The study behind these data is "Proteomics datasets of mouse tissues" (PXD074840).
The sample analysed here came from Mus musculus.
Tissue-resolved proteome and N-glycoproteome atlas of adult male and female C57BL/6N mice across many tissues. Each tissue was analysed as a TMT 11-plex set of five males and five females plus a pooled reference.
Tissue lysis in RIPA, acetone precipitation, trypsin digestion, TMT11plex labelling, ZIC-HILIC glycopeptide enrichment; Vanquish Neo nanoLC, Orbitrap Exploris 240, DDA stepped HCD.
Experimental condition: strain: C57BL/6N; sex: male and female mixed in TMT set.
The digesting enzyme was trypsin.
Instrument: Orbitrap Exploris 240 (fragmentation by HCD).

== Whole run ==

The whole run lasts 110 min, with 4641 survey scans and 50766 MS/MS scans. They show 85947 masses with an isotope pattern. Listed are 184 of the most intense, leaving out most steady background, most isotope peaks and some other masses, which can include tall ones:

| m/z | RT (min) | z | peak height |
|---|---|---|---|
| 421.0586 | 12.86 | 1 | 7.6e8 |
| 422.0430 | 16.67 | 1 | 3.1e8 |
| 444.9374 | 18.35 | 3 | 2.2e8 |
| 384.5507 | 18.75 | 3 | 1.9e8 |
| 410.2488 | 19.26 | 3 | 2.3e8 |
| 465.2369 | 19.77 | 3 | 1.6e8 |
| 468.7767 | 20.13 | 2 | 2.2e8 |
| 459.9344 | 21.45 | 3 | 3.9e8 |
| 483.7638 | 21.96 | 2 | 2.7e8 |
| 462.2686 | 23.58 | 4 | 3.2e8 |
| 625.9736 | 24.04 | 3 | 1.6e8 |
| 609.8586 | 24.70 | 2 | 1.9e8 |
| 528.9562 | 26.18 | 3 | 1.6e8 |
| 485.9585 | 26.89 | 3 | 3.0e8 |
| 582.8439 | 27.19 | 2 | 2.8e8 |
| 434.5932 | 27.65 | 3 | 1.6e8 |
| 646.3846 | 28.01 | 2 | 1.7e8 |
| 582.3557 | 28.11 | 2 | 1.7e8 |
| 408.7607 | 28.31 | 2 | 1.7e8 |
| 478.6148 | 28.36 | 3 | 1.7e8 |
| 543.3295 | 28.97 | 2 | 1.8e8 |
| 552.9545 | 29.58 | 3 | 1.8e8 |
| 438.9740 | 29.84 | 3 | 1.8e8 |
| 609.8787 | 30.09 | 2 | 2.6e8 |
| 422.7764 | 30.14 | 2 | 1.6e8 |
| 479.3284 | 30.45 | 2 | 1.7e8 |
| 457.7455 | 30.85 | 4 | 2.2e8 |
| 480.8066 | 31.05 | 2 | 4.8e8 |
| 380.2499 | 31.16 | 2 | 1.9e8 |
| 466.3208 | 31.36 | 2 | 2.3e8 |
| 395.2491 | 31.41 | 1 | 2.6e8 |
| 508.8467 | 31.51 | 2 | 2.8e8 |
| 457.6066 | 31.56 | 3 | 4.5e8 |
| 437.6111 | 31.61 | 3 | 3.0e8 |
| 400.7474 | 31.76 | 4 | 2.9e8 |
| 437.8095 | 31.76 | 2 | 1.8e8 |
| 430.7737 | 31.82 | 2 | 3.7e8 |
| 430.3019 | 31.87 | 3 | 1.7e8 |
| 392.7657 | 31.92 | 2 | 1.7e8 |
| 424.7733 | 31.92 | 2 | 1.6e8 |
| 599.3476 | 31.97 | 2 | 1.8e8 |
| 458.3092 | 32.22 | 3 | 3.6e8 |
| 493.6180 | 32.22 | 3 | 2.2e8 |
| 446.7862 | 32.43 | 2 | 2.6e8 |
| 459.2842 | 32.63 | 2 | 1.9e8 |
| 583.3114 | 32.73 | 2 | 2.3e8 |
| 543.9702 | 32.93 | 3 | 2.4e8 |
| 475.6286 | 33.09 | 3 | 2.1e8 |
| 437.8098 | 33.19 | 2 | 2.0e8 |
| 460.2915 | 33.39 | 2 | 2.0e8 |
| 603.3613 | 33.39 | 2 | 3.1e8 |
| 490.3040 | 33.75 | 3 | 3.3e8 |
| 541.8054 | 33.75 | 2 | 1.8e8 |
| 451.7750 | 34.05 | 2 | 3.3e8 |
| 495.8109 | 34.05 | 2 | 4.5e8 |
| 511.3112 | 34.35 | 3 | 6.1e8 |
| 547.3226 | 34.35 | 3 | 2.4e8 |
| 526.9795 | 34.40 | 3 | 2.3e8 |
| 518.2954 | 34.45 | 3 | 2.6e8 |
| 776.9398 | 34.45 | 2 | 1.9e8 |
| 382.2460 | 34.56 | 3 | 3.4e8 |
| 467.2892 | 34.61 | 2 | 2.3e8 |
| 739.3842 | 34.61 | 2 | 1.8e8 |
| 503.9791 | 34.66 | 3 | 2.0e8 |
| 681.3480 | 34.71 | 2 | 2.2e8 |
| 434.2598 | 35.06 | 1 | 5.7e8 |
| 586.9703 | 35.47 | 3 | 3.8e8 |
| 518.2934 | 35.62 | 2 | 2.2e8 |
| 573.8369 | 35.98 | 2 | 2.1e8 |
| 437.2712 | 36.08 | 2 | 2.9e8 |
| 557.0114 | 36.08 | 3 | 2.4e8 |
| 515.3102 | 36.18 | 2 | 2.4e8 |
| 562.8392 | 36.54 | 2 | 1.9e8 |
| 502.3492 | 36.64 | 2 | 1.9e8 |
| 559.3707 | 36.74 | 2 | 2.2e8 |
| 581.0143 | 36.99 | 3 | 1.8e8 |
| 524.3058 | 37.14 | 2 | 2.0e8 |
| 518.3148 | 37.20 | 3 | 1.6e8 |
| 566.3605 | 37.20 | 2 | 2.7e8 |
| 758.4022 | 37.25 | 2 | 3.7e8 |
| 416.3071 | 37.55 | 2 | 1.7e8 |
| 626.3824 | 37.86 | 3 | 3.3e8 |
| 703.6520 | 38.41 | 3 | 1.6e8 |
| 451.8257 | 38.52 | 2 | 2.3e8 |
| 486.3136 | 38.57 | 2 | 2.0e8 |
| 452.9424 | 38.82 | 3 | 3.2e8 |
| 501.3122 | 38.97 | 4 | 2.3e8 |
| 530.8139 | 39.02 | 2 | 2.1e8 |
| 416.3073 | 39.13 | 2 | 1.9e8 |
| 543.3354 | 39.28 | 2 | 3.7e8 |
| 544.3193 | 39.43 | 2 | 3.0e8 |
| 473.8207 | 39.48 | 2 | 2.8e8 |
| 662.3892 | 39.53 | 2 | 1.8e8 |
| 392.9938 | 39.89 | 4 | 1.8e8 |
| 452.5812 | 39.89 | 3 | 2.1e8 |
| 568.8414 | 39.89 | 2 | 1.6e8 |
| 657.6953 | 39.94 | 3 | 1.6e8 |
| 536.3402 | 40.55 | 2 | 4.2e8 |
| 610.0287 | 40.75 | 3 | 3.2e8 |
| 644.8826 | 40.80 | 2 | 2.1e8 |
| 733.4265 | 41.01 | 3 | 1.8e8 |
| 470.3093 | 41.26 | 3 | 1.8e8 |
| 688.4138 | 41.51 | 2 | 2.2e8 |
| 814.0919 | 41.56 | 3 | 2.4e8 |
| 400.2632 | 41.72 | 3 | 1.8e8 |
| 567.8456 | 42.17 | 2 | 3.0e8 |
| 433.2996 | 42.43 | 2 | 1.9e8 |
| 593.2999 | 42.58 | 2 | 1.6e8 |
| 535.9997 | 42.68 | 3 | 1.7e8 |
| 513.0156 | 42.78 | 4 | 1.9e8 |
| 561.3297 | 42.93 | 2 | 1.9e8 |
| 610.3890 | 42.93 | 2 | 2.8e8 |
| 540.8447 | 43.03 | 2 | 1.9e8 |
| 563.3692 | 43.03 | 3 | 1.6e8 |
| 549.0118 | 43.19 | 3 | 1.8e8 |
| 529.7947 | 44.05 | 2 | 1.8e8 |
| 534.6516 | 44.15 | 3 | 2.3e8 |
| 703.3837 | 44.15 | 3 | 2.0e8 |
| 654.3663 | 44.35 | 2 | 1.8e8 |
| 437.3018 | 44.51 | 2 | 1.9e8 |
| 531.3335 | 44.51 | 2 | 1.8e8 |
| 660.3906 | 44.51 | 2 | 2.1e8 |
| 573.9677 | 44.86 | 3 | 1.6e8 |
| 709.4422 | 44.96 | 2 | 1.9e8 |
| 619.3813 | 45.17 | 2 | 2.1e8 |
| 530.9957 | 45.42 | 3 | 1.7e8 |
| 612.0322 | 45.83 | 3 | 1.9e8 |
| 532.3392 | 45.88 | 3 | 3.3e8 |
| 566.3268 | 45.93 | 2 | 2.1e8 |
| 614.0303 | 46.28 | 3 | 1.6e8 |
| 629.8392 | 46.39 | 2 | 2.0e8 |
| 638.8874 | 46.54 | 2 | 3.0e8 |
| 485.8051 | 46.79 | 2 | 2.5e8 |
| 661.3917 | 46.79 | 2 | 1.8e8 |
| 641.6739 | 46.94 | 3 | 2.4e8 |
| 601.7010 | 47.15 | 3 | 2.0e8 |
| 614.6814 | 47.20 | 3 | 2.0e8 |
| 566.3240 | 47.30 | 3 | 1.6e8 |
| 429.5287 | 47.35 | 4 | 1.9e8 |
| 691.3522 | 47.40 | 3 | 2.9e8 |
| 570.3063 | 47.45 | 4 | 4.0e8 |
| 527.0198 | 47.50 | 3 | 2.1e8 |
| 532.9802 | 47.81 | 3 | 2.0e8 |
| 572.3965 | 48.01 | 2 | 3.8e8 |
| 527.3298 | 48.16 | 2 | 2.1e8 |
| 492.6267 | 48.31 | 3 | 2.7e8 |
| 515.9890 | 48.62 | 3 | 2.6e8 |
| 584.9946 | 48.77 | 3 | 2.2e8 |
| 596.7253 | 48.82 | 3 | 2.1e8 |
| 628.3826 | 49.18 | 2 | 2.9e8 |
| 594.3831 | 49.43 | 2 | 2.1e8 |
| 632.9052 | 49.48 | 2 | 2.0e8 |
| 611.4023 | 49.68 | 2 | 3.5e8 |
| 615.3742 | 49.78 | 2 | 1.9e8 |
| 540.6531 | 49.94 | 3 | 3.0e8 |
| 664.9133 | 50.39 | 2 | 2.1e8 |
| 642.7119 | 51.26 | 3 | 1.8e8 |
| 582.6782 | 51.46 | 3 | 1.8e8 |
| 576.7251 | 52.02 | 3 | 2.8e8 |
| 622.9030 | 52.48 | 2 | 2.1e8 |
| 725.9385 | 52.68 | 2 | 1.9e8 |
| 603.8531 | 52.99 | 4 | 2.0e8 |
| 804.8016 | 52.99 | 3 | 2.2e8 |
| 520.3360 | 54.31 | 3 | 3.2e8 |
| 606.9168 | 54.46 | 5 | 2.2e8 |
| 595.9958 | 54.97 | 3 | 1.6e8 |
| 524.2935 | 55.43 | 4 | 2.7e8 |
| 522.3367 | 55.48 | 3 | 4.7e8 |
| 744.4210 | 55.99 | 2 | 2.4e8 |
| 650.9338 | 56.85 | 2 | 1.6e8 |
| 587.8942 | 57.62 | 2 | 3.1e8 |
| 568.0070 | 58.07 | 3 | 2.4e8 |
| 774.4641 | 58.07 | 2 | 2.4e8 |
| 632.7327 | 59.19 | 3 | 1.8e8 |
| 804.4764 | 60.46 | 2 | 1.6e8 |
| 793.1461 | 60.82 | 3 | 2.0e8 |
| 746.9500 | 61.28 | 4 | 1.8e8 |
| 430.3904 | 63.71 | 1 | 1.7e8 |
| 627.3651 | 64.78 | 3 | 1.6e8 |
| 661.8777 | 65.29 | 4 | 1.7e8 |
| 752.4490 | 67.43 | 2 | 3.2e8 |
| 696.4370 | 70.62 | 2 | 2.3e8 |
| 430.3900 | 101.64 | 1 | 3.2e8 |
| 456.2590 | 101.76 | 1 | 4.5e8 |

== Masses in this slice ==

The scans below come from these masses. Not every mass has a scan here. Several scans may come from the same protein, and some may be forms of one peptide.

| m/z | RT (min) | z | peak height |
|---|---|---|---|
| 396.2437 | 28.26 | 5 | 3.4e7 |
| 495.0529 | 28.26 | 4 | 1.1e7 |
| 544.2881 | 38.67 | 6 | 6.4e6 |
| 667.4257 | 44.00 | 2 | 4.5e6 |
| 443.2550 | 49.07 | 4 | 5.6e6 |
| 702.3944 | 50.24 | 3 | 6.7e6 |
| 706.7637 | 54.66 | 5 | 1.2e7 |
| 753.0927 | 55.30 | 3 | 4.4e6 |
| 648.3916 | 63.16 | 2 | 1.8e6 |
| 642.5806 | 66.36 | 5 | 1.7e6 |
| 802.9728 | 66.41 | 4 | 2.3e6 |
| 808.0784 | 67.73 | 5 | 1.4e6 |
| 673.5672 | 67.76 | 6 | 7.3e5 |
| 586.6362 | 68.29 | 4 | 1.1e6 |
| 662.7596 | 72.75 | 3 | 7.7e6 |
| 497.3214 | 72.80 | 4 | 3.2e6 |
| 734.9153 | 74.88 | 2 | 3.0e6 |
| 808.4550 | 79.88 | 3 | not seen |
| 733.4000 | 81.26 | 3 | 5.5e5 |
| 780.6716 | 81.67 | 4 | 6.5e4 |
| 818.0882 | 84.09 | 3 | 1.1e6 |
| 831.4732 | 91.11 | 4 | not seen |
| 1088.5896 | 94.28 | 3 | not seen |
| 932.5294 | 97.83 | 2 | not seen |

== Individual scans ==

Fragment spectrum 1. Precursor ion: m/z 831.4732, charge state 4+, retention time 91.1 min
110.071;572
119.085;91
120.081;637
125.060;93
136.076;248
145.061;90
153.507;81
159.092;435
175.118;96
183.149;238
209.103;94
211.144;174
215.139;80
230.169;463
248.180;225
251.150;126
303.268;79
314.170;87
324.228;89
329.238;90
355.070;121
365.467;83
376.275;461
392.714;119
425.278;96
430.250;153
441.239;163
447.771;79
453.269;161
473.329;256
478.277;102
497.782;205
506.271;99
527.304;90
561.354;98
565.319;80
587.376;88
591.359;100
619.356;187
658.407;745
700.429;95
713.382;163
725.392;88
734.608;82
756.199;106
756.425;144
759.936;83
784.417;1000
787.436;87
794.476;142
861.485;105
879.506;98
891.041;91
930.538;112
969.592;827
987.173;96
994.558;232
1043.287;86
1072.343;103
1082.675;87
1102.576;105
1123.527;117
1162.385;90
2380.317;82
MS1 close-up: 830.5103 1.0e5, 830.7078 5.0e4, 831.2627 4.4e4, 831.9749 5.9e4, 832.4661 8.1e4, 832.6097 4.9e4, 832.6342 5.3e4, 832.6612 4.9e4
Annotated peaks:
mz,ion
110.071,immonium H
159.092,immonium W
183.149,int PL-CO
209.103,int AH
211.144,int PL
215.139,int LT
230.169,cleaved tag
251.150,int HL
314.170,int LEA
324.228,int PLL
376.275,y1
425.278,int LPLT
430.250,b2
453.269,int PLLE
506.271,int PSLAH
527.304,b3
561.354,y3
619.356,int PSLAHL
658.407,y4
713.382,b4
756.425,a5
784.417,b5
794.476,y13^2+
969.592,y7
994.558,b7
1082.675,y8
Match: [TMT6plex]-AEPWAPLLEAELWPSLAHLPLTPGQK[TMT6plex], probability 90%

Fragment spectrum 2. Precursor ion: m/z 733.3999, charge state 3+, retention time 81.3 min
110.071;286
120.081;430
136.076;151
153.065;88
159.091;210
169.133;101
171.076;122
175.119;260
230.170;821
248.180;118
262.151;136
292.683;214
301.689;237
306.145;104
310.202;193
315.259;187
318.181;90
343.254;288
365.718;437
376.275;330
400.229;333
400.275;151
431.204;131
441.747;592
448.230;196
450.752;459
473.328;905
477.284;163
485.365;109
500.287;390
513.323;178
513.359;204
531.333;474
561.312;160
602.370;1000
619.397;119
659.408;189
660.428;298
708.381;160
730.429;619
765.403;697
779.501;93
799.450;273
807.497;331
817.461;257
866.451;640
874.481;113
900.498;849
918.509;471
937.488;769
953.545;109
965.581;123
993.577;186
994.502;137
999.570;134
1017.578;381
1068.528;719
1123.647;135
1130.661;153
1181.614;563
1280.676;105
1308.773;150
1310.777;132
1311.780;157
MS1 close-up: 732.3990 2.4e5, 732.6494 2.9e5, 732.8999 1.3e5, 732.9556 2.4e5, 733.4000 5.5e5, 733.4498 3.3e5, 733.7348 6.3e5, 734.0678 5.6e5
Annotated peaks:
mz,ion
120.081,immonium F
159.091,immonium W
175.119,y1
230.170,cleaved tag
262.151,y2
306.145,int TGF
315.259,a1
318.181,int GFI
343.254,b1
431.204,y3-NH3
448.230,y3
513.323,b3-H2O
531.333,b3
561.312,y4
602.370,b4
708.381,y5
730.429,b5
765.403,y6
799.450,b6-H2O
817.461,b6
866.451,y7
900.498,b7-H2O
918.509,b7
937.488,y8
999.570,b8-H2O
1017.578,b8
1068.528,y9
1130.661,b9
1181.614,y10
1280.676,y11
Match: [TMT6plex]-LSTAQSTVLMATGFIWSR, probability 99%
Likely interfering peptide: [TMT6plex]-IGLFFWPK[TMT6plex], charge 2, m/z 733.45; its peaks: y1 376.275, b2 400.275, y2 473.328, b3 513.359, y3 659.408, b4 660.428, b5 807.497, y5 953.545, b6 993.577, y7 1123.647

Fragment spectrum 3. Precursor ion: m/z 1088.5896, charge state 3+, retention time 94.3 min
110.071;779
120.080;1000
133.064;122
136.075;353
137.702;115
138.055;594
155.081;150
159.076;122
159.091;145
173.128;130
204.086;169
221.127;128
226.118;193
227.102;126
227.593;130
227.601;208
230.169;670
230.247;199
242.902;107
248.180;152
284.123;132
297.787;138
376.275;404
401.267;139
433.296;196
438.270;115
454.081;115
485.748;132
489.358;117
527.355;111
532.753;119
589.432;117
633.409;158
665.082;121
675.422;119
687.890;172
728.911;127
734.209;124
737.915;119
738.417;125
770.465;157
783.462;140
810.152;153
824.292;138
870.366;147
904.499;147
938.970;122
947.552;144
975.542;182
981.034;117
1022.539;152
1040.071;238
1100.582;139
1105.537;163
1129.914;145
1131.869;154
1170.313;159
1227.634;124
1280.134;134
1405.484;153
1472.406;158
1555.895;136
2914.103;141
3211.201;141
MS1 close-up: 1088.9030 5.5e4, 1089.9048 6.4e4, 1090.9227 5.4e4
Annotated peaks: no assignments
Match: unidentified

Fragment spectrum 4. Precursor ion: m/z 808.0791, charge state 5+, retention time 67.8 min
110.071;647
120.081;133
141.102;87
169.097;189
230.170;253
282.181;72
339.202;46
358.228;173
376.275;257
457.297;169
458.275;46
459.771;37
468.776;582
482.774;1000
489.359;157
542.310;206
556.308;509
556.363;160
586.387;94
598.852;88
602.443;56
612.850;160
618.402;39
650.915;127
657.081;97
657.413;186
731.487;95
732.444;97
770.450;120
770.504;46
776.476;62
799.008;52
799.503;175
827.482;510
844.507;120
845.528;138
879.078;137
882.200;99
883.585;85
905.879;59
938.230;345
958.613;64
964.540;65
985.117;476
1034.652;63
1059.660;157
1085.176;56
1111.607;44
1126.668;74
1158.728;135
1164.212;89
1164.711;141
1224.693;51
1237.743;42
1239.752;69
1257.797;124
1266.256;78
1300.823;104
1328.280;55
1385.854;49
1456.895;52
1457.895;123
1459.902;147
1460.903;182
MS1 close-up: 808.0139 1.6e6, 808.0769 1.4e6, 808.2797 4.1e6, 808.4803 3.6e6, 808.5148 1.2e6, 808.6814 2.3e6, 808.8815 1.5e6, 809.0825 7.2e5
Annotated peaks:
mz,ion
110.071,immonium H
120.081,immonium F
141.102,int PA-CO
169.097,int PA
230.170,cleaved tag
282.181,int IPA
339.202,int PALG
376.275,y1
482.774,b7^2+
489.359,y2
556.308,b8^2+
586.387,y9^3+
602.443,y3
612.850,b9^2+
650.915,y7^2+
657.081,y11^3+
731.487,y4
776.476,y15^3+
827.482,b6
844.507,y17^3+
879.078,y9^2+
882.200,y18^3+
905.879,y19^3+
938.230,y20^3+
964.540,b7
985.117,y11^2+
1034.652,y12^2+
1085.176,y13^2+
1111.607,b8
1164.212,y15^2+
1164.711,y15^2+ 13C
1224.693,b9
1237.743,y16^2+
1266.256,y17^2+
1300.823,y7
Match: [TMT6plex]-VVLNDGHFIPALGFGTTVPDK[TMT6plex]VPK[TMT6plex]DELIK[TMT6plex], probability 99%
Likely interfering peptide: [TMT6plex]-QVVTLLNELK[TMT6plex], charge 2, m/z 808.01; its peaks: b2 457.297, b3 556.363, y3 618.402, b4 657.413, y4 732.444, y5 845.528, b6 883.585, y6 958.613, y7 1059.660, b8 1126.668, y8 1158.728, b9 1239.752, y9 1257.797

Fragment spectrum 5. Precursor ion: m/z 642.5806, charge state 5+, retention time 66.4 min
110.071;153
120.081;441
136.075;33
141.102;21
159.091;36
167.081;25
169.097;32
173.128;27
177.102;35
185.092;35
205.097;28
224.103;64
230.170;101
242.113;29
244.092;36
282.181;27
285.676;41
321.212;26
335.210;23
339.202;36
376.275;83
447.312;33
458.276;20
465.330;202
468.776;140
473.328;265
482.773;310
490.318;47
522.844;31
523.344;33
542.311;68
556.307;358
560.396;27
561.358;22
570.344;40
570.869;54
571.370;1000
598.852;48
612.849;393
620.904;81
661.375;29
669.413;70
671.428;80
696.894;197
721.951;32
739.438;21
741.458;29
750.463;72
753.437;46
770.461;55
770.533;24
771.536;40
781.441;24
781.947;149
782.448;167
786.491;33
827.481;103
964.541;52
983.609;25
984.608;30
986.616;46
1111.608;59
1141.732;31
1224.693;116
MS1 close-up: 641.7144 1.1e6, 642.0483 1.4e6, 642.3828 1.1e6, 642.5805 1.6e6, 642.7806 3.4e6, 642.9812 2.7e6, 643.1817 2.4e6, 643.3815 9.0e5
Relative to scan 4, the neutral mass is about 827.49 Da lighter. Shared peaks include scan 4's b6, b7, b7^2+, b8, b8^2+, b9, b9^2+ and y1. Shifted by that mass, divided by the ion's charge: that scan's y7 to 473.328 (y2 here), y9^2+ to 465.330 (y4^2+ here), y11^2+ to 571.370 (y6^2+ here), y12^2+ to 620.904 (y7^2+ here), y13^2+ to 671.428 (y8^2+ here).
Annotated peaks:
mz,ion
110.071,immonium H
120.081,immonium F
141.102,int PA-CO
169.097,int PA
177.102,int GF-CO
205.097,int GF
230.170,cleaved tag
282.181,int IPA
339.202,int PALG
376.275,y1
465.330,y4^2+
473.328,y2
482.773,b7^2+
522.844,y5^2+
523.344,y5^2+ 13C
556.307,b8^2+
570.344,int PDK[TMT6plex]
571.370,y6^2+
612.849,b9^2+
620.904,y7^2+
661.375,b10^2+
669.413,int VPDK[TMT6plex]
671.428,y8^2+
696.894,b11^2+
721.951,y9^2+
741.458,y10-H2O^2+
750.463,y10^2+
753.437,b12^2+
770.461,b5
781.947,b13^2+
782.448,b13^2+ 13C
827.481,b6
964.541,b7
1111.608,b8
1141.732,y6
1224.693,b9
Match: [TMT6plex]-VVLNDGHFIPALGFGTTVPDK[TMT6plex]VPK[TMT6plex], probability 99%

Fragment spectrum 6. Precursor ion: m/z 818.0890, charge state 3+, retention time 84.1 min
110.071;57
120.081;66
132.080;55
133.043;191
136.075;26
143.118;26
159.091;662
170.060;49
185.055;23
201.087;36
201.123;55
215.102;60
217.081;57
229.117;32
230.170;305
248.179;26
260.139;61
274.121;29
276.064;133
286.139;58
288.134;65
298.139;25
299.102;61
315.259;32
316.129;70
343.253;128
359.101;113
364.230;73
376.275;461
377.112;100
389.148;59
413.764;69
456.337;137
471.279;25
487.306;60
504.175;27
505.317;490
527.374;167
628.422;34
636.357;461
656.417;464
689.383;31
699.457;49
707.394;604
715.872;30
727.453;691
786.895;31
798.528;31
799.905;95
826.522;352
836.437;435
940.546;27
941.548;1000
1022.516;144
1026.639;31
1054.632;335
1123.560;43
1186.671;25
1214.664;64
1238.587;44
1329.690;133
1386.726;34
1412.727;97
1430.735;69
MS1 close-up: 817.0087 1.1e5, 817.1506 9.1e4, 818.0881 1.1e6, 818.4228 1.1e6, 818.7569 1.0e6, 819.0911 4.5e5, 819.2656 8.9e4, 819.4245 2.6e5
Annotated peaks:
mz,ion
133.043,immonium C(cam)
159.091,immonium W
201.087,int AE
201.123,int DL-CO
215.102,int VD
217.081,int DT
229.117,int DL
230.170,cleaved tag
260.139,int TW-CO
274.121,int LC[Carbamidomethyl]
276.064,int C[Carbamidomethyl]D
286.139,int AVD
288.134,int TW
315.259,a1
316.129,int WE
343.253,b1
359.101,int C[Carbamidomethyl]DT-H2O
376.275,y1
377.112,int C[Carbamidomethyl]DT
389.148,int DLC[Carbamidomethyl]
456.337,b2
487.306,y2-H2O
504.175,int DLC[Carbamidomethyl]D
505.317,y2
527.374,b3
628.422,a4
636.357,y3
656.417,b4
689.383,y4-H2O
699.457,a5
707.394,y4
727.453,b5
798.528,a6
826.522,b6
836.437,y5
941.548,b7
1022.516,y6
1026.639,a8
1054.632,b8
1123.560,y7
1186.671,a9
1214.664,b9
1238.587,y8
1329.690,b10
1412.727,b11-H2O
1430.735,b11
Match: [TMT6plex]-LLAEAVDLC[Carbamidomethyl]DTWEAMEK[TMT6plex], probability 99%

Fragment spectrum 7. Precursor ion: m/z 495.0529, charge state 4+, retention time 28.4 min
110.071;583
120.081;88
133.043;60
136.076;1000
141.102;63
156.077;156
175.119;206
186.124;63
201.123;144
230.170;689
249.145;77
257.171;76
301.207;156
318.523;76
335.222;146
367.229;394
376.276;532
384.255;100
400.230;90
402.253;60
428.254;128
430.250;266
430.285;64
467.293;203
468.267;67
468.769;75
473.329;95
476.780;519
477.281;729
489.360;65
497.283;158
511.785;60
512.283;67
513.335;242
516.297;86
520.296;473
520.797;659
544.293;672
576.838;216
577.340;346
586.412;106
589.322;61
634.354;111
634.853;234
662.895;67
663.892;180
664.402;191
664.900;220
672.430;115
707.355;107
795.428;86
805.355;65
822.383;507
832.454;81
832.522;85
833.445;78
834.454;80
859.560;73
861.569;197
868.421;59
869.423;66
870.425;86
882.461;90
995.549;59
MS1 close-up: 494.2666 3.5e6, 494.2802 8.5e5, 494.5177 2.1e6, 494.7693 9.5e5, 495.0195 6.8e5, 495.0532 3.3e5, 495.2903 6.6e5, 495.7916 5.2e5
Annotated peaks:
mz,ion
110.071,immonium H
136.076,immonium Y
175.119,y1
230.170,cleaved tag
249.145,y5^2+
400.230,y4
497.283,y5
672.430,b7^2+
Match: [TMT6plex]-K[TMT6plex]LRPLYNHPAGPR, probability 90%

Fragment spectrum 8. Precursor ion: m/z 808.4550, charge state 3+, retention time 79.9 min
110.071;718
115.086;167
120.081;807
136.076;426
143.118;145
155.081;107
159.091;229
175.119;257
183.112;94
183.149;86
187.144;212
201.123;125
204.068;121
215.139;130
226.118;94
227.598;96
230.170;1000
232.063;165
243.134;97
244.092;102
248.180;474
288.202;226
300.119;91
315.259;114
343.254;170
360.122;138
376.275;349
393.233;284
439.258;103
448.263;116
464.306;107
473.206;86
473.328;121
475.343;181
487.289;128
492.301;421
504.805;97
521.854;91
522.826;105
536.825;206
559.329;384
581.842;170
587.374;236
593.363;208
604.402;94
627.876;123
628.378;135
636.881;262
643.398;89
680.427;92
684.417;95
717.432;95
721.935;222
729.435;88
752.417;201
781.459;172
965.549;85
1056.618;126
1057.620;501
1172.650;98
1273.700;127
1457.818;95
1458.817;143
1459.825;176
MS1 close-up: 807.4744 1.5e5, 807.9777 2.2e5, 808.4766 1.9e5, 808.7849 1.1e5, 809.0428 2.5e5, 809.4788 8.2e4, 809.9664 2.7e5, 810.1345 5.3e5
Annotated peaks:
mz,ion
110.071,immonium H
120.081,immonium F
230.170,cleaved tag
376.275,y1
439.258,b6-H2O^2+
448.263,b6^2+
475.343,y2
504.805,b7^2+
581.842,b9-H2O^2+
680.427,b4
965.549,y6
Match: [TMT6plex]-SLLHSQLATMFFDEVVK[TMT6plex], probability 90%

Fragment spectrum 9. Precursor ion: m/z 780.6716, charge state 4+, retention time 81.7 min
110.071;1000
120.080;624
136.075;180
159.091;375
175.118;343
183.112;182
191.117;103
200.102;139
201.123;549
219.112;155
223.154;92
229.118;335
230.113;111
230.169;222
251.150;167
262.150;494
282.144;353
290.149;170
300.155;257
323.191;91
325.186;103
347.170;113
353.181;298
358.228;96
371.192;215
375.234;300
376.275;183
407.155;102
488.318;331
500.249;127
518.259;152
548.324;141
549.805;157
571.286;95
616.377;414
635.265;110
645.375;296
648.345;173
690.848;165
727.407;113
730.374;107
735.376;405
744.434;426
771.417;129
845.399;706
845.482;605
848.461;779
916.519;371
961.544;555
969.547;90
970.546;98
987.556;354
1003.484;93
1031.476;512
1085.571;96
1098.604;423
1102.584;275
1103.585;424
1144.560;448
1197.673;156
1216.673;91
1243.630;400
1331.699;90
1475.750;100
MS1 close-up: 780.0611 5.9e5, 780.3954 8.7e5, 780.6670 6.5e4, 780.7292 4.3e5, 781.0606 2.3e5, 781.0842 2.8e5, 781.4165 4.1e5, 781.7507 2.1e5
Annotated peaks:
mz,ion
110.071,immonium H
120.080,immonium F
136.075,immonium Y
230.169,cleaved tag
323.191,y4^2+
376.275,y1
548.324,y3
645.375,y4
771.417,b5
Match: [TMT6plex]-NAQLDYVDLYIIHFPMALQPGDK[TMT6plex], probability 60%
Likely interfering peptide: [TMT6plex]-QWADDWLVHLISPNVYR, charge 3, m/z 781.08; its peaks: y1 175.118, y5 648.345, b4 730.374, y6 735.376, b5 845.399, y7 848.461, y8 961.544, b6 1031.476, y9 1098.604, b7 1144.560, y10 1197.673, b8 1243.630

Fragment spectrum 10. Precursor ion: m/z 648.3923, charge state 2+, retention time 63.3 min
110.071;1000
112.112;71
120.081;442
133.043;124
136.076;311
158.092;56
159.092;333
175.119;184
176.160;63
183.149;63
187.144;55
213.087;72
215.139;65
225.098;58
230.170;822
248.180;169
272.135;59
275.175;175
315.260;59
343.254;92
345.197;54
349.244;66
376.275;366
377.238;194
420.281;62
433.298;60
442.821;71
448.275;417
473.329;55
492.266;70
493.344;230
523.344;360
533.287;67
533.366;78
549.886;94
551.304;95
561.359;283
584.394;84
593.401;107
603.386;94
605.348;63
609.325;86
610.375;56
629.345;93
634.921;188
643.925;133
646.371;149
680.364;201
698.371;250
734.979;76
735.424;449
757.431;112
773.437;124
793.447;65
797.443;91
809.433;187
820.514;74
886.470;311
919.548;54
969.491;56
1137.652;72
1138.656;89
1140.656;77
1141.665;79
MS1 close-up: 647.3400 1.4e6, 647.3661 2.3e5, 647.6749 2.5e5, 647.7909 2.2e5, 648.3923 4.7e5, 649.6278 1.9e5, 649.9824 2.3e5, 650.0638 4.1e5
Annotated peaks:
mz,ion
120.081,immonium F
230.170,cleaved tag
349.244,a1
376.275,y1
377.238,b1
420.281,a2
448.275,b2
523.344,y2
533.366,a3
561.359,b3
735.424,y4
773.437,b5
919.548,y6
Match: [TMT6plex]-FAIPDFK[TMT6plex], probability 95%

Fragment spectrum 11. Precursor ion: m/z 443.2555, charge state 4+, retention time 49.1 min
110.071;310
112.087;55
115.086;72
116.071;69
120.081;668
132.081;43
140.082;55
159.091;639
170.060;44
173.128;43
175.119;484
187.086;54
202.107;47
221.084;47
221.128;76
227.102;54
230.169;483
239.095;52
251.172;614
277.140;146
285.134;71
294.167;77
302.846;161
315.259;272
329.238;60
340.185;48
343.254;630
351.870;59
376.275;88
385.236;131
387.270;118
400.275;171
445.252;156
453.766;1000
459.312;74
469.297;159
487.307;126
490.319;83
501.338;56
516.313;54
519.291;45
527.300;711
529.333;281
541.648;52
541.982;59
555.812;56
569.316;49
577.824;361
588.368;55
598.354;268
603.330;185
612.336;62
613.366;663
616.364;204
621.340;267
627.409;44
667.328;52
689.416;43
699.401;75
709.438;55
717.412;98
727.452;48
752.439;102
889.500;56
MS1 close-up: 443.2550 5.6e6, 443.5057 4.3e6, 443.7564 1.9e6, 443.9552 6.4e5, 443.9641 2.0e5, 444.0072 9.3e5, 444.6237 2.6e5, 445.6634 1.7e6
Annotated peaks:
mz,ion
110.071,immonium H
112.087,immonium R-NH3
120.081,immonium F
159.091,immonium W
175.119,y1
227.102,int PE
230.169,cleaved tag
285.134,int FH
294.167,int HR
302.846,y7^3+
315.259,a1
340.185,int PEL
343.254,b1
351.870,y8^3+
385.236,y6^2+
387.270,y3
445.252,y7-NH3^2+
453.766,y7^2+
501.338,a2
516.313,y4
527.300,y8^2+
529.333,b2
569.316,y9-NH3^2+
577.824,y9^2+
588.368,a3
598.354,b3-H2O
612.336,y10-H2O^2+
613.366,y5
616.364,b3
621.340,y10^2+
689.416,a4
699.401,b4-H2O
717.412,b4
752.439,y6-NH3
889.500,y7-NH3
Match: [TMT6plex]-LWSTFHRPELVR, probability 99%

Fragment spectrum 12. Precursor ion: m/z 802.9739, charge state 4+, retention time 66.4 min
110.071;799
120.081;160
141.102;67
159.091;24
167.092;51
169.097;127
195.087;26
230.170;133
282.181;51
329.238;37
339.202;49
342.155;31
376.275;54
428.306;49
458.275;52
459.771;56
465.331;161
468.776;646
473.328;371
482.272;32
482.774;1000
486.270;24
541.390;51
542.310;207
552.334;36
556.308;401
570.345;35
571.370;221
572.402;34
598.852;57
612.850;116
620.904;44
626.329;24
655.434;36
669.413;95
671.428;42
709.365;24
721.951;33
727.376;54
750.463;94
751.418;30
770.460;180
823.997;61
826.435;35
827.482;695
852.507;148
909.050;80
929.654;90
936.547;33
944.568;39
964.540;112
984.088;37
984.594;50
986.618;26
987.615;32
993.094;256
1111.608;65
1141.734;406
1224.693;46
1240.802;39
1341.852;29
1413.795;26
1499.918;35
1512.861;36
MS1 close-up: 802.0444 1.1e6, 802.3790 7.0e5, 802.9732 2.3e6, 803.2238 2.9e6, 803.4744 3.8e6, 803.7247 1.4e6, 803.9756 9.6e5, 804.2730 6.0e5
The same neutral mass as scan 5, at another charge and at about the same time. The peaks in common include scan 5's y2, y4^2+, y6, y6^2+, y7^2+, y8^2+, y9^2+ and y10^2+.
Annotated peaks:
mz,ion
110.071,immonium H
120.081,immonium F
141.102,int PA-CO
167.092,int GH-CO
169.097,int PA
195.087,int GH
230.170,cleaved tag
282.181,int IPA
329.238,b1
339.202,int PALG
342.155,int GHF
376.275,y1
428.306,b2
465.331,y4^2+
473.328,y2
482.774,b7^2+
486.270,int PALGF
541.390,b3
556.308,b8^2+
570.345,int PDK[TMT6plex]
571.370,y6^2+
572.402,y3
612.850,b9^2+
620.904,y7^2+
655.434,b4
669.413,int VPDK[TMT6plex]
671.428,y8^2+
721.951,y9^2+
750.463,y10^2+
770.460,b5
823.997,y11^2+
827.482,b6
852.507,y12^2+
909.050,y13^2+
929.654,y4
936.547,a7
944.568,y14^2+
964.540,b7
984.088,y15-H2O^2+
984.594,y15-H2O^2+ 13C
993.094,y15^2+
1111.608,b8
1141.734,y6
1224.693,b9
1240.802,y7
1341.852,y8
1499.918,y10
Match: [TMT6plex]-VVLNDGHFIPALGFGTTVPDK[TMT6plex]VPK[TMT6plex], probability 99%

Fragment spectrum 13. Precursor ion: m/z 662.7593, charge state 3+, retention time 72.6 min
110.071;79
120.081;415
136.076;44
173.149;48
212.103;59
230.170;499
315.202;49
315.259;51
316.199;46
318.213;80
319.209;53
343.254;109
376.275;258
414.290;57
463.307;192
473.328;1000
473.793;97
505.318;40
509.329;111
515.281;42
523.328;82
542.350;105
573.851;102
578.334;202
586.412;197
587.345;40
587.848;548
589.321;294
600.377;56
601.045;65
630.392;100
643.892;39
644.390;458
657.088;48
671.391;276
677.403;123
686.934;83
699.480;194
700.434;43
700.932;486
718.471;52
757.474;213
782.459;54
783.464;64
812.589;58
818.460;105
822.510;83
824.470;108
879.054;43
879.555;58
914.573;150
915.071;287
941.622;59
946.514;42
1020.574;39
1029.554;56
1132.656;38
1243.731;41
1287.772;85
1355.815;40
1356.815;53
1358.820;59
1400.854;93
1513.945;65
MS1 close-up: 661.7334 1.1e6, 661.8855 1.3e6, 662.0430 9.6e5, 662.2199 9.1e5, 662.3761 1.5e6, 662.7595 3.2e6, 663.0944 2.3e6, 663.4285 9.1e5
Annotated peaks:
mz,ion
230.170,cleaved tag
315.259,a1
343.254,b1
376.275,y1
473.328,y2
473.793,b4^2+
523.328,b5^2+
586.412,y3
587.848,b6^2+
589.321,b3
644.390,b7^2+
657.088,p-NH3^3+
699.480,y8^2+
700.932,b8^2+
757.474,b9^2+
822.510,y10^2+
941.622,y6
1287.772,b7
1400.854,b8
1513.945,b9
Match: [TMT6plex]-LMDK[TMT6plex]VELLLPK[TMT6plex], probability 99%
Likely interfering peptide: [TMT6plex]-AIQEFQTLFVDSK[TMT6plex], charge 3, m/z 662.04; its peaks: b2 414.290, y2 463.307, b3 542.350, y3 578.334, b4 671.391, y4 677.403, b5 818.460, y5 824.470, b6 946.514

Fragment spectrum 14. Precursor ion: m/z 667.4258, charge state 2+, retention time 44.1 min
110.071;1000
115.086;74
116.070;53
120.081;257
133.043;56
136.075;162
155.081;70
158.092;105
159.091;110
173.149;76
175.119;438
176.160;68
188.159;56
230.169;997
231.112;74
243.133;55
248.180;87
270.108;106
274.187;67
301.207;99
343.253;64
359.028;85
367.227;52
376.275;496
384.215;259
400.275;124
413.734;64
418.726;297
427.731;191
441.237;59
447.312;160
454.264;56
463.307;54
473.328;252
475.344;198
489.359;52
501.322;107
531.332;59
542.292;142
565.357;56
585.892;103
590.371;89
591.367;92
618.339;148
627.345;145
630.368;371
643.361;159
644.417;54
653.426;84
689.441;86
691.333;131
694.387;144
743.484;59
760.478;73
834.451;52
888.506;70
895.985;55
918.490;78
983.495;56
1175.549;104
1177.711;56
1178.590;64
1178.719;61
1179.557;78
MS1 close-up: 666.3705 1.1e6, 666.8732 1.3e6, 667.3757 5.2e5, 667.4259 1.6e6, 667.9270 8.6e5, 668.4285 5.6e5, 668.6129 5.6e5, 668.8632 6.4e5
Annotated peaks:
mz,ion
230.169,cleaved tag
376.275,y1
531.332,b3
591.367,y3
644.417,b4
743.484,b5
Match: [TMT6plex]-SLTLVSQK[TMT6plex], probability 90%

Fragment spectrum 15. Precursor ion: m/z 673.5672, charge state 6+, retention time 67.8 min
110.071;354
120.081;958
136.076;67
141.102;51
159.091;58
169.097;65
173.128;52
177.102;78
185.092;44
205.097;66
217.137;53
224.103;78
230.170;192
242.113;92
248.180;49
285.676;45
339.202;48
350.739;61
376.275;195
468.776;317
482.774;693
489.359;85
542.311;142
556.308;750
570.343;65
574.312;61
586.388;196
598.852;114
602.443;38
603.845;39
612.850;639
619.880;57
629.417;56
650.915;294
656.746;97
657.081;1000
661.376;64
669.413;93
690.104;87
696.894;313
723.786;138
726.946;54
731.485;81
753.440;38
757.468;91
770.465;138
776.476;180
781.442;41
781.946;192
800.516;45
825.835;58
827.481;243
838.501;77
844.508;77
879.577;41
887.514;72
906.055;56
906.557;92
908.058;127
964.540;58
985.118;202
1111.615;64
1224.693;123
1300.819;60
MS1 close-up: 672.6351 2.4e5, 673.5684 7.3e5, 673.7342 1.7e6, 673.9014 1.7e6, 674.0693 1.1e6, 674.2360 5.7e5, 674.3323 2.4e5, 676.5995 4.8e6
The same neutral mass as scan 4, in a different charge state and at about the same time. The peaks in common include that scan's y4, y7, y7^2+, y9^3+, y11^2+, y11^3+, y15^3+ and y17^3+.
Annotated peaks:
mz,ion
110.071,immonium H
120.081,immonium F
141.102,int PA-CO
169.097,int PA
177.102,int GF-CO
205.097,int GF
230.170,cleaved tag
339.202,int PALG
376.275,y1
482.774,b7^2+
489.359,y2
556.308,b8^2+
570.343,int PDK[TMT6plex]
586.388,y9^3+
602.443,y3
603.845,b9-H2O^2+
612.850,b9^2+
650.915,y7^2+
657.081,y11^3+
661.376,b10^2+
669.413,int VPDK[TMT6plex]
690.104,y12^3+
696.894,b11^2+
723.786,y13^3+
731.485,y4
753.440,b12^2+
757.468,y14^3+
770.465,b5
776.476,y15^3+
781.946,b13^2+
827.481,b6
844.508,y17^3+
964.540,b7
985.118,y11^2+
1111.615,b8
1224.693,b9
1300.819,y7
Match: [TMT6plex]-VVLNDGHFIPALGFGTTVPDK[TMT6plex]VPK[TMT6plex]DELIK[TMT6plex], probability 99%

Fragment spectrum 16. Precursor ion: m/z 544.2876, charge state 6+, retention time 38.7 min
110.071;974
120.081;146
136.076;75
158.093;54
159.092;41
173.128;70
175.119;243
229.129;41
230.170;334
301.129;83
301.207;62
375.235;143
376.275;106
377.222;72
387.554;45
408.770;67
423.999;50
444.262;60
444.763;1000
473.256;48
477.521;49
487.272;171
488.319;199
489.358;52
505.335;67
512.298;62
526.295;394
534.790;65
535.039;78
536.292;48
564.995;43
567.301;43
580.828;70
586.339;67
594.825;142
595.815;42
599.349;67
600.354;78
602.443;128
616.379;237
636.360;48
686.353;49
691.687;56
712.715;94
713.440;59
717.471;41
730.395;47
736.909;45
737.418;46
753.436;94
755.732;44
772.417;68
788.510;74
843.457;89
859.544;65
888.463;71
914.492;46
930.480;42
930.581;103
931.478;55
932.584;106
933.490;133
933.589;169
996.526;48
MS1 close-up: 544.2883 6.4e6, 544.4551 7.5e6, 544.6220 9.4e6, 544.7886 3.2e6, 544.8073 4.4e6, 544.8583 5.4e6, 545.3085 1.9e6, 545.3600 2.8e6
Annotated peaks:
mz,ion
110.071,immonium H
120.081,immonium F
136.076,immonium Y
158.093,y1-NH3
175.119,y1
230.170,cleaved tag
301.129,int YH
301.207,b1
375.235,y3
377.222,y6^2+
444.763,b4^2+
488.319,y4
505.335,int FK[TMT6plex]
526.295,b5^2+
564.995,b8^3+
594.825,b6^2+
599.349,y5-NH3
616.379,y5
636.360,b10^3+
691.687,y15^3+
712.715,b12^3+
753.436,y6
755.732,b13^3+
996.526,y8
Match: [TMT6plex]-ADK[TMT6plex]DYHFK[TMT6plex]VDNDENEHQLSLR, probability 99%

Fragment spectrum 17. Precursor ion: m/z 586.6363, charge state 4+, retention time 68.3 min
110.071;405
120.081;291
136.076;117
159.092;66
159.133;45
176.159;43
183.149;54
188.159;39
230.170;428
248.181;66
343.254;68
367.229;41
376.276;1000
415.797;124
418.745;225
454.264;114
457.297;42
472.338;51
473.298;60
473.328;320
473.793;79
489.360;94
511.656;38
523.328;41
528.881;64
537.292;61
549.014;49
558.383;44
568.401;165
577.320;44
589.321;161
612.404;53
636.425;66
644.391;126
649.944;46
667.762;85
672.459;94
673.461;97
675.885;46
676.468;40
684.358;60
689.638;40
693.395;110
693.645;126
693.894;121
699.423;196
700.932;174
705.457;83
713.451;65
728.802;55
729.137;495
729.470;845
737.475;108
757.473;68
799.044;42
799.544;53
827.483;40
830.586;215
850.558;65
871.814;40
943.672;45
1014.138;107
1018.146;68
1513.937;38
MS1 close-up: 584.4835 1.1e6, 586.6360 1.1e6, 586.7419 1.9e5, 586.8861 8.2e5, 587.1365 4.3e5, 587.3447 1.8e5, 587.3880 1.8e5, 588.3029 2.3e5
Against scan 13, this peptide measures about 357.26 Da heavier. The peaks in common include scan 13's b3, b4^2+, b5^2+, b7^2+, b8^2+, b9, b9^2+ and y1. Shifted by that mass: that scan's y2 to 830.586 (y3 here), y3 to 943.672 (y4 here).
Annotated peaks:
mz,ion
230.170,cleaved tag
343.254,b1
376.276,y1
415.797,y3^2+
472.338,y4^2+
473.793,b4^2+
523.328,b5^2+
528.881,y5^2+
568.401,int LPK[TMT6plex]
589.321,b3
644.391,b7^2+
649.944,y7^2+
667.762,y11^3+
700.932,b8^2+
757.473,b9^2+
830.586,y3
943.672,y4
1513.937,b9
Match: [TMT6plex]-LMDK[TMT6plex]VELLLPK[TMT6plex]K[TMT6plex], probability 99%

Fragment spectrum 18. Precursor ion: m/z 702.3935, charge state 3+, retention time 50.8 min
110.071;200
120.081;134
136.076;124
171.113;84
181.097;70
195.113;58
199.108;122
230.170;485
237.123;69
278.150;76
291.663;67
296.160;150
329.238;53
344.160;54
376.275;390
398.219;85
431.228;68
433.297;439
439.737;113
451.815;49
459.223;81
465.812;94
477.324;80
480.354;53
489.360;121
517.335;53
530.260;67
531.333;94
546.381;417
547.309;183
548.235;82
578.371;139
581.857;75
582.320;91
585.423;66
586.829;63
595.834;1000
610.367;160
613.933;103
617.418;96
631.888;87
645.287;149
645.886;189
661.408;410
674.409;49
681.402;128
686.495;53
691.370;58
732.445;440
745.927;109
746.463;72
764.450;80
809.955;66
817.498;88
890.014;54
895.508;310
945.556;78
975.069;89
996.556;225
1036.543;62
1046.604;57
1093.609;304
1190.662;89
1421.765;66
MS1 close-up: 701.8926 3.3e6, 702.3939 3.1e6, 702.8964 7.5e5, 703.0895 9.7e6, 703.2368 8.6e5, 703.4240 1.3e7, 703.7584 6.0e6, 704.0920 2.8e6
Annotated peaks:
mz,ion
110.071,immonium H
120.081,immonium F
230.170,cleaved tag
291.663,b3^2+
376.275,y1
398.219,b5^2+
439.737,b6-H2O^2+
477.324,y2
578.371,y3
582.320,b3
764.450,y4
Match: [TMT6plex]-SQHVNTLGQFWTTK[TMT6plex], probability 90%
Likely interfering peptide: [TMT6plex]-VK[TMT6plex]PFMTGAAEQIK[TMT6plex], charge 3, m/z 703.09; its peaks: y2 489.360, y3 617.418, b2 686.495, y4 746.463, y5 817.498, y7 945.556, y8 1046.604, y11 1421.765

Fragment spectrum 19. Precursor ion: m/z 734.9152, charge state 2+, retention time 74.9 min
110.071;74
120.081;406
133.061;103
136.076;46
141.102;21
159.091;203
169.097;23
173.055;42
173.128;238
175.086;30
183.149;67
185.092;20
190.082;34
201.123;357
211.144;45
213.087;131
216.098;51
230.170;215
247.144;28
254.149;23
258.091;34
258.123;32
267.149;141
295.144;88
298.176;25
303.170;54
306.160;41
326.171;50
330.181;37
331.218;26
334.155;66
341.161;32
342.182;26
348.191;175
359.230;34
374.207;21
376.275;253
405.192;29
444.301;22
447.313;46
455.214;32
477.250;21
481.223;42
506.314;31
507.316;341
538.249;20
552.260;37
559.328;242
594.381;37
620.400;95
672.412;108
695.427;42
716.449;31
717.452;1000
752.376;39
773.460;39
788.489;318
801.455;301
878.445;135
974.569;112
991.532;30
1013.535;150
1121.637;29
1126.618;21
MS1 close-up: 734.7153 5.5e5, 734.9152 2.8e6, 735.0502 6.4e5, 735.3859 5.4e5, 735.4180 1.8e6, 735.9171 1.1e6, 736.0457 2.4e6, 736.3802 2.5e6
Annotated peaks:
mz,ion
120.081,immonium F
141.102,int AP-CO
159.091,immonium W
169.097,int AP
173.128,a2
183.149,int PI-CO
201.123,b2
211.144,int PI
230.170,cleaved tag
247.144,int VF
258.123,int WA
267.149,int FF-CO
295.144,int FF
306.160,int FW-CO
330.181,b3-H2O
334.155,int FW
342.182,int PIM
348.191,b3
376.275,y1
405.192,int FWA
477.250,b4-H2O
481.223,int FFW
507.316,y2
552.260,int FFWA
620.400,y3
717.452,y4
752.376,b6
788.489,y5
974.569,y6
1121.637,y7
Match: TVFFWAPIMK[TMT6plex], probability 99%

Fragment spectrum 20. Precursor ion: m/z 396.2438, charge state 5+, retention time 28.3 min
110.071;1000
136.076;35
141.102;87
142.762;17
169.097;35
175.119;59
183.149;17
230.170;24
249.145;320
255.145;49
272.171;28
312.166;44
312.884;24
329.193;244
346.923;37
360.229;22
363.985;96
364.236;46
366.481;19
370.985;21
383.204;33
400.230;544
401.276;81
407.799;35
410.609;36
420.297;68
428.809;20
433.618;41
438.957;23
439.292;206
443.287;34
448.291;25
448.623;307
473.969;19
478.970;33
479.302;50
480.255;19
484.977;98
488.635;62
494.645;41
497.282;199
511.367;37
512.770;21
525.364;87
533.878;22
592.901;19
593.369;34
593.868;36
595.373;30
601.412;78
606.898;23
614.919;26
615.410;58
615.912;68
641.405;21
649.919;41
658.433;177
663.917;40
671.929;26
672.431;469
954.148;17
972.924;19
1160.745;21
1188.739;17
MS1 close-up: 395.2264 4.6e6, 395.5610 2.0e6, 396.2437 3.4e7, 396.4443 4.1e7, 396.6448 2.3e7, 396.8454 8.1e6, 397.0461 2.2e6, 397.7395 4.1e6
The same neutral mass as scan 7, at another charge and at about the same time. Recurring here: that scan's b7^2+, y1, y4, y5 and y5^2+.
Annotated peaks:
mz,ion
110.071,immonium H
136.076,immonium Y
141.102,int PA-CO
169.097,int PA
175.119,y1
230.170,cleaved tag
249.145,y5^2+
255.145,y2-NH3
272.171,y2
312.166,y3-NH3
329.193,y3
383.204,y4-NH3
400.230,y4
410.609,b6^3+
420.297,b3-NH3^2+
428.809,b3^2+
448.623,b7^3+
480.255,y5-NH3
497.282,y5
512.770,y9^2+
525.364,b5-NH3^2+
533.878,b5^2+
606.898,b6-NH3^2+
615.410,b6^2+
615.912,b6^2+ 13C
663.917,b7-NH3^2+
672.431,b7^2+
Match: [TMT6plex]-K[TMT6plex]LRPLYNHPAGPR, probability 99%

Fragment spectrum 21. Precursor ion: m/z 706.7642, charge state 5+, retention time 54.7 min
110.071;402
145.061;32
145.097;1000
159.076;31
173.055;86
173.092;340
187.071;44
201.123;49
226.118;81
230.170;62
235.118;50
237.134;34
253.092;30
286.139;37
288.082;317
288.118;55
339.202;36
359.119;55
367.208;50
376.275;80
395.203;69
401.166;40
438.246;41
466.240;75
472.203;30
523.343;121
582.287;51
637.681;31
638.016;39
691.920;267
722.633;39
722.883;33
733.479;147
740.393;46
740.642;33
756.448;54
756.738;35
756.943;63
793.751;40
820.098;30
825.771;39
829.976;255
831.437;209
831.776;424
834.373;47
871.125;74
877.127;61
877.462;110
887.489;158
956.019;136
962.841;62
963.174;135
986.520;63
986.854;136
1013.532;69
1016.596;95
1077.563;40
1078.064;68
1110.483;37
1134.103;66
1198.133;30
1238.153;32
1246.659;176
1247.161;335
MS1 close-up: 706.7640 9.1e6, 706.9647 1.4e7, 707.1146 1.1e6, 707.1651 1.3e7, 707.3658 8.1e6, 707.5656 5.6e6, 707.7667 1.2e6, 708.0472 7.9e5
Annotated peaks: no assignments
Match: not identified

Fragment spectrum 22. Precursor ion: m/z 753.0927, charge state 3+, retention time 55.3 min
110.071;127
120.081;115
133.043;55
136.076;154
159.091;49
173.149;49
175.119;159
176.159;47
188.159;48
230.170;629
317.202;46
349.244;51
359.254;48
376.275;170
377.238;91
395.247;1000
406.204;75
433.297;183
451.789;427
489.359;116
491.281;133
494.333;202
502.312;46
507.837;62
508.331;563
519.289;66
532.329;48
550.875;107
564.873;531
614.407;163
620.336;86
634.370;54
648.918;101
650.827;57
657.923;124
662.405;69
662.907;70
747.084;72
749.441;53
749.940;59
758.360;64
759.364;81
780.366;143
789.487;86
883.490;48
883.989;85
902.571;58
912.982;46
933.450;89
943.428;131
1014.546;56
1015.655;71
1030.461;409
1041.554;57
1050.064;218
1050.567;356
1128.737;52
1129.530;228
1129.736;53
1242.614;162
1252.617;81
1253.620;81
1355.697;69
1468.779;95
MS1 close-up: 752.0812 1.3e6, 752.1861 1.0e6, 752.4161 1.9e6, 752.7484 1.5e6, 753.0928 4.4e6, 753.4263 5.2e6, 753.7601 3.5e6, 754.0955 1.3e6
Annotated peaks:
mz,ion
133.043,immonium C(cam)
136.076,immonium Y
175.119,y1
230.170,cleaved tag
317.202,b1
395.247,b3^2+
406.204,y4
451.789,b4^2+
508.331,b5^2+
519.289,y5
564.873,b6^2+
614.407,b7^2+
620.336,y6
648.918,b8-H2O^2+
657.923,b8^2+
747.084,p-H2O^3+
780.366,y7
789.487,b3
902.571,b4
943.428,y8
1015.655,b5
1030.461,y9
1128.737,b6
1129.530,y10
1129.736,b6 13C
1242.614,y11
1355.697,y12
1468.779,y13
Match: [TMT6plex]-SK[TMT6plex]DIILVSYC[Carbamidomethyl]TLGSSR, probability 99%

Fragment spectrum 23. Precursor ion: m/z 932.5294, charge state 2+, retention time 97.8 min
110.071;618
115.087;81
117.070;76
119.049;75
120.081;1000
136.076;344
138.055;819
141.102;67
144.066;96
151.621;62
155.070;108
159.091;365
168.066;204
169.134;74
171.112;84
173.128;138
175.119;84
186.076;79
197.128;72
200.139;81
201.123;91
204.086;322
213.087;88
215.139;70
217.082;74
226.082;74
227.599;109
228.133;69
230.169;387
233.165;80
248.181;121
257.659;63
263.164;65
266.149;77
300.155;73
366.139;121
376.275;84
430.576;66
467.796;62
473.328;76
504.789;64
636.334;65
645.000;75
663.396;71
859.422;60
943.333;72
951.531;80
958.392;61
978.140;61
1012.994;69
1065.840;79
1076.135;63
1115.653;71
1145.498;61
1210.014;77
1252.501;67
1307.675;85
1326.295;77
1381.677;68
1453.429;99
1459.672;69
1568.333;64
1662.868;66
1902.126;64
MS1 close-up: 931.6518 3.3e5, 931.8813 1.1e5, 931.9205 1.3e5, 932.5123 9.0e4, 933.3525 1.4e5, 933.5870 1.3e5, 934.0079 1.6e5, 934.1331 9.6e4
Annotated peaks: no assignments
Match: unassigned

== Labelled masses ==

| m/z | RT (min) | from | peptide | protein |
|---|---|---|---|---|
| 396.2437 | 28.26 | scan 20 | [TMT6plex]-K[TMT6plex]LRPLYNHPAGPR | Mpc2 |
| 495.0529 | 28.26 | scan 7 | [TMT6plex]-K[TMT6plex]LRPLYNHPAGPR | Mpc2 |
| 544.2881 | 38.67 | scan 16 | [TMT6plex]-ADK[TMT6plex]DYHFK[TMT6plex]VDNDENEHQLSLR | Npm1 |
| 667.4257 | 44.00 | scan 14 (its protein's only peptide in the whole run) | [TMT6plex]-SLTLVSQK[TMT6plex] | Slc7a8 (rests on one peptide) |
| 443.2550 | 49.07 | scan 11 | [TMT6plex]-LWSTFHRPELVR | Akr1c14 |
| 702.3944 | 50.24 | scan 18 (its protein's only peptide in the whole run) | [TMT6plex]-SQHVNTLGQFWTTK[TMT6plex] | Dhrs3 (rests on one peptide) |
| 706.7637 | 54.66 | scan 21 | unknown | - |
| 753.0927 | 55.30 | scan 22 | [TMT6plex]-SK[TMT6plex]DIILVSYC[Carbamidomethyl]TLGSSR | Akr1c14 |
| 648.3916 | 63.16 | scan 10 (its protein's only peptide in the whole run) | [TMT6plex]-FAIPDFK[TMT6plex] | Atp6v1c2 (rests on one peptide) |
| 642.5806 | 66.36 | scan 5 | [TMT6plex]-VVLNDGHFIPALGFGTTVPDK[TMT6plex]VPK[TMT6plex] | Akr1c14 |
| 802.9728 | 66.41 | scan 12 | [TMT6plex]-VVLNDGHFIPALGFGTTVPDK[TMT6plex]VPK[TMT6plex] | Akr1c14 |
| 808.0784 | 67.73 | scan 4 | [TMT6plex]-VVLNDGHFIPALGFGTTVPDK[TMT6plex]VPK[TMT6plex]DELIK[TMT6plex] | Akr1c14 |
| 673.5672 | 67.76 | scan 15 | [TMT6plex]-VVLNDGHFIPALGFGTTVPDK[TMT6plex]VPK[TMT6plex]DELIK[TMT6plex] | Akr1c14 |
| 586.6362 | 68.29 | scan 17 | [TMT6plex]-LMDK[TMT6plex]VELLLPK[TMT6plex]K[TMT6plex] | Mpc2 |
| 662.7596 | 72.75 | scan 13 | [TMT6plex]-LMDK[TMT6plex]VELLLPK[TMT6plex] | Mpc2 |
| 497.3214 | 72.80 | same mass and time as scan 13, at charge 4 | [TMT6plex]-LMDK[TMT6plex]VELLLPK[TMT6plex] | Mpc2 |
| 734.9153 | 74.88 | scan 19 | TVFFWAPIMK[TMT6plex] | Mpc2 |
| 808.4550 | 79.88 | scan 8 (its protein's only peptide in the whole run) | [TMT6plex]-SLLHSQLATMFFDEVVK[TMT6plex] | Coq10a (rests on one peptide) |
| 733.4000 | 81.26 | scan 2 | [TMT6plex]-LSTAQSTVLMATGFIWSR | Mpc2 |
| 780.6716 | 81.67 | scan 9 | [TMT6plex]-NAQLDYVDLYIIHFPMALQPGDK[TMT6plex] (uncertain) | Akr1c14, if the peptide is right |
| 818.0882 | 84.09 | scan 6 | [TMT6plex]-LLAEAVDLC[Carbamidomethyl]DTWEAMEK[TMT6plex] | Akr1c14 |
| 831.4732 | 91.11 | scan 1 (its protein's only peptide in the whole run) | [TMT6plex]-AEPWAPLLEAELWPSLAHLPLTPGQK[TMT6plex] | Pgghg (rests on one peptide) |
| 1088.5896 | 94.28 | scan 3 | unknown | - |
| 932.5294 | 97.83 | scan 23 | unknown | - |

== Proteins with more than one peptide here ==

- Scans 2, 7, 13, 17, 19 and 20: 5 peptides of Mitochondrial pyruvate carrier 2 (Mpc2, Q9D023). These scans cover residues 16-49 and 67-84 of its 127 residues.
- Scans 4, 5, 6, 11, 12, 15 and 22: 5 peptides of 3-alpha-hydroxysteroid dehydrogenase type 1 (Akr1c14, Q91WT7). These scans cover residues 8-36, 85-96, 137-153 and 208-223 of its 323 residues. Scan 9 may belong here too.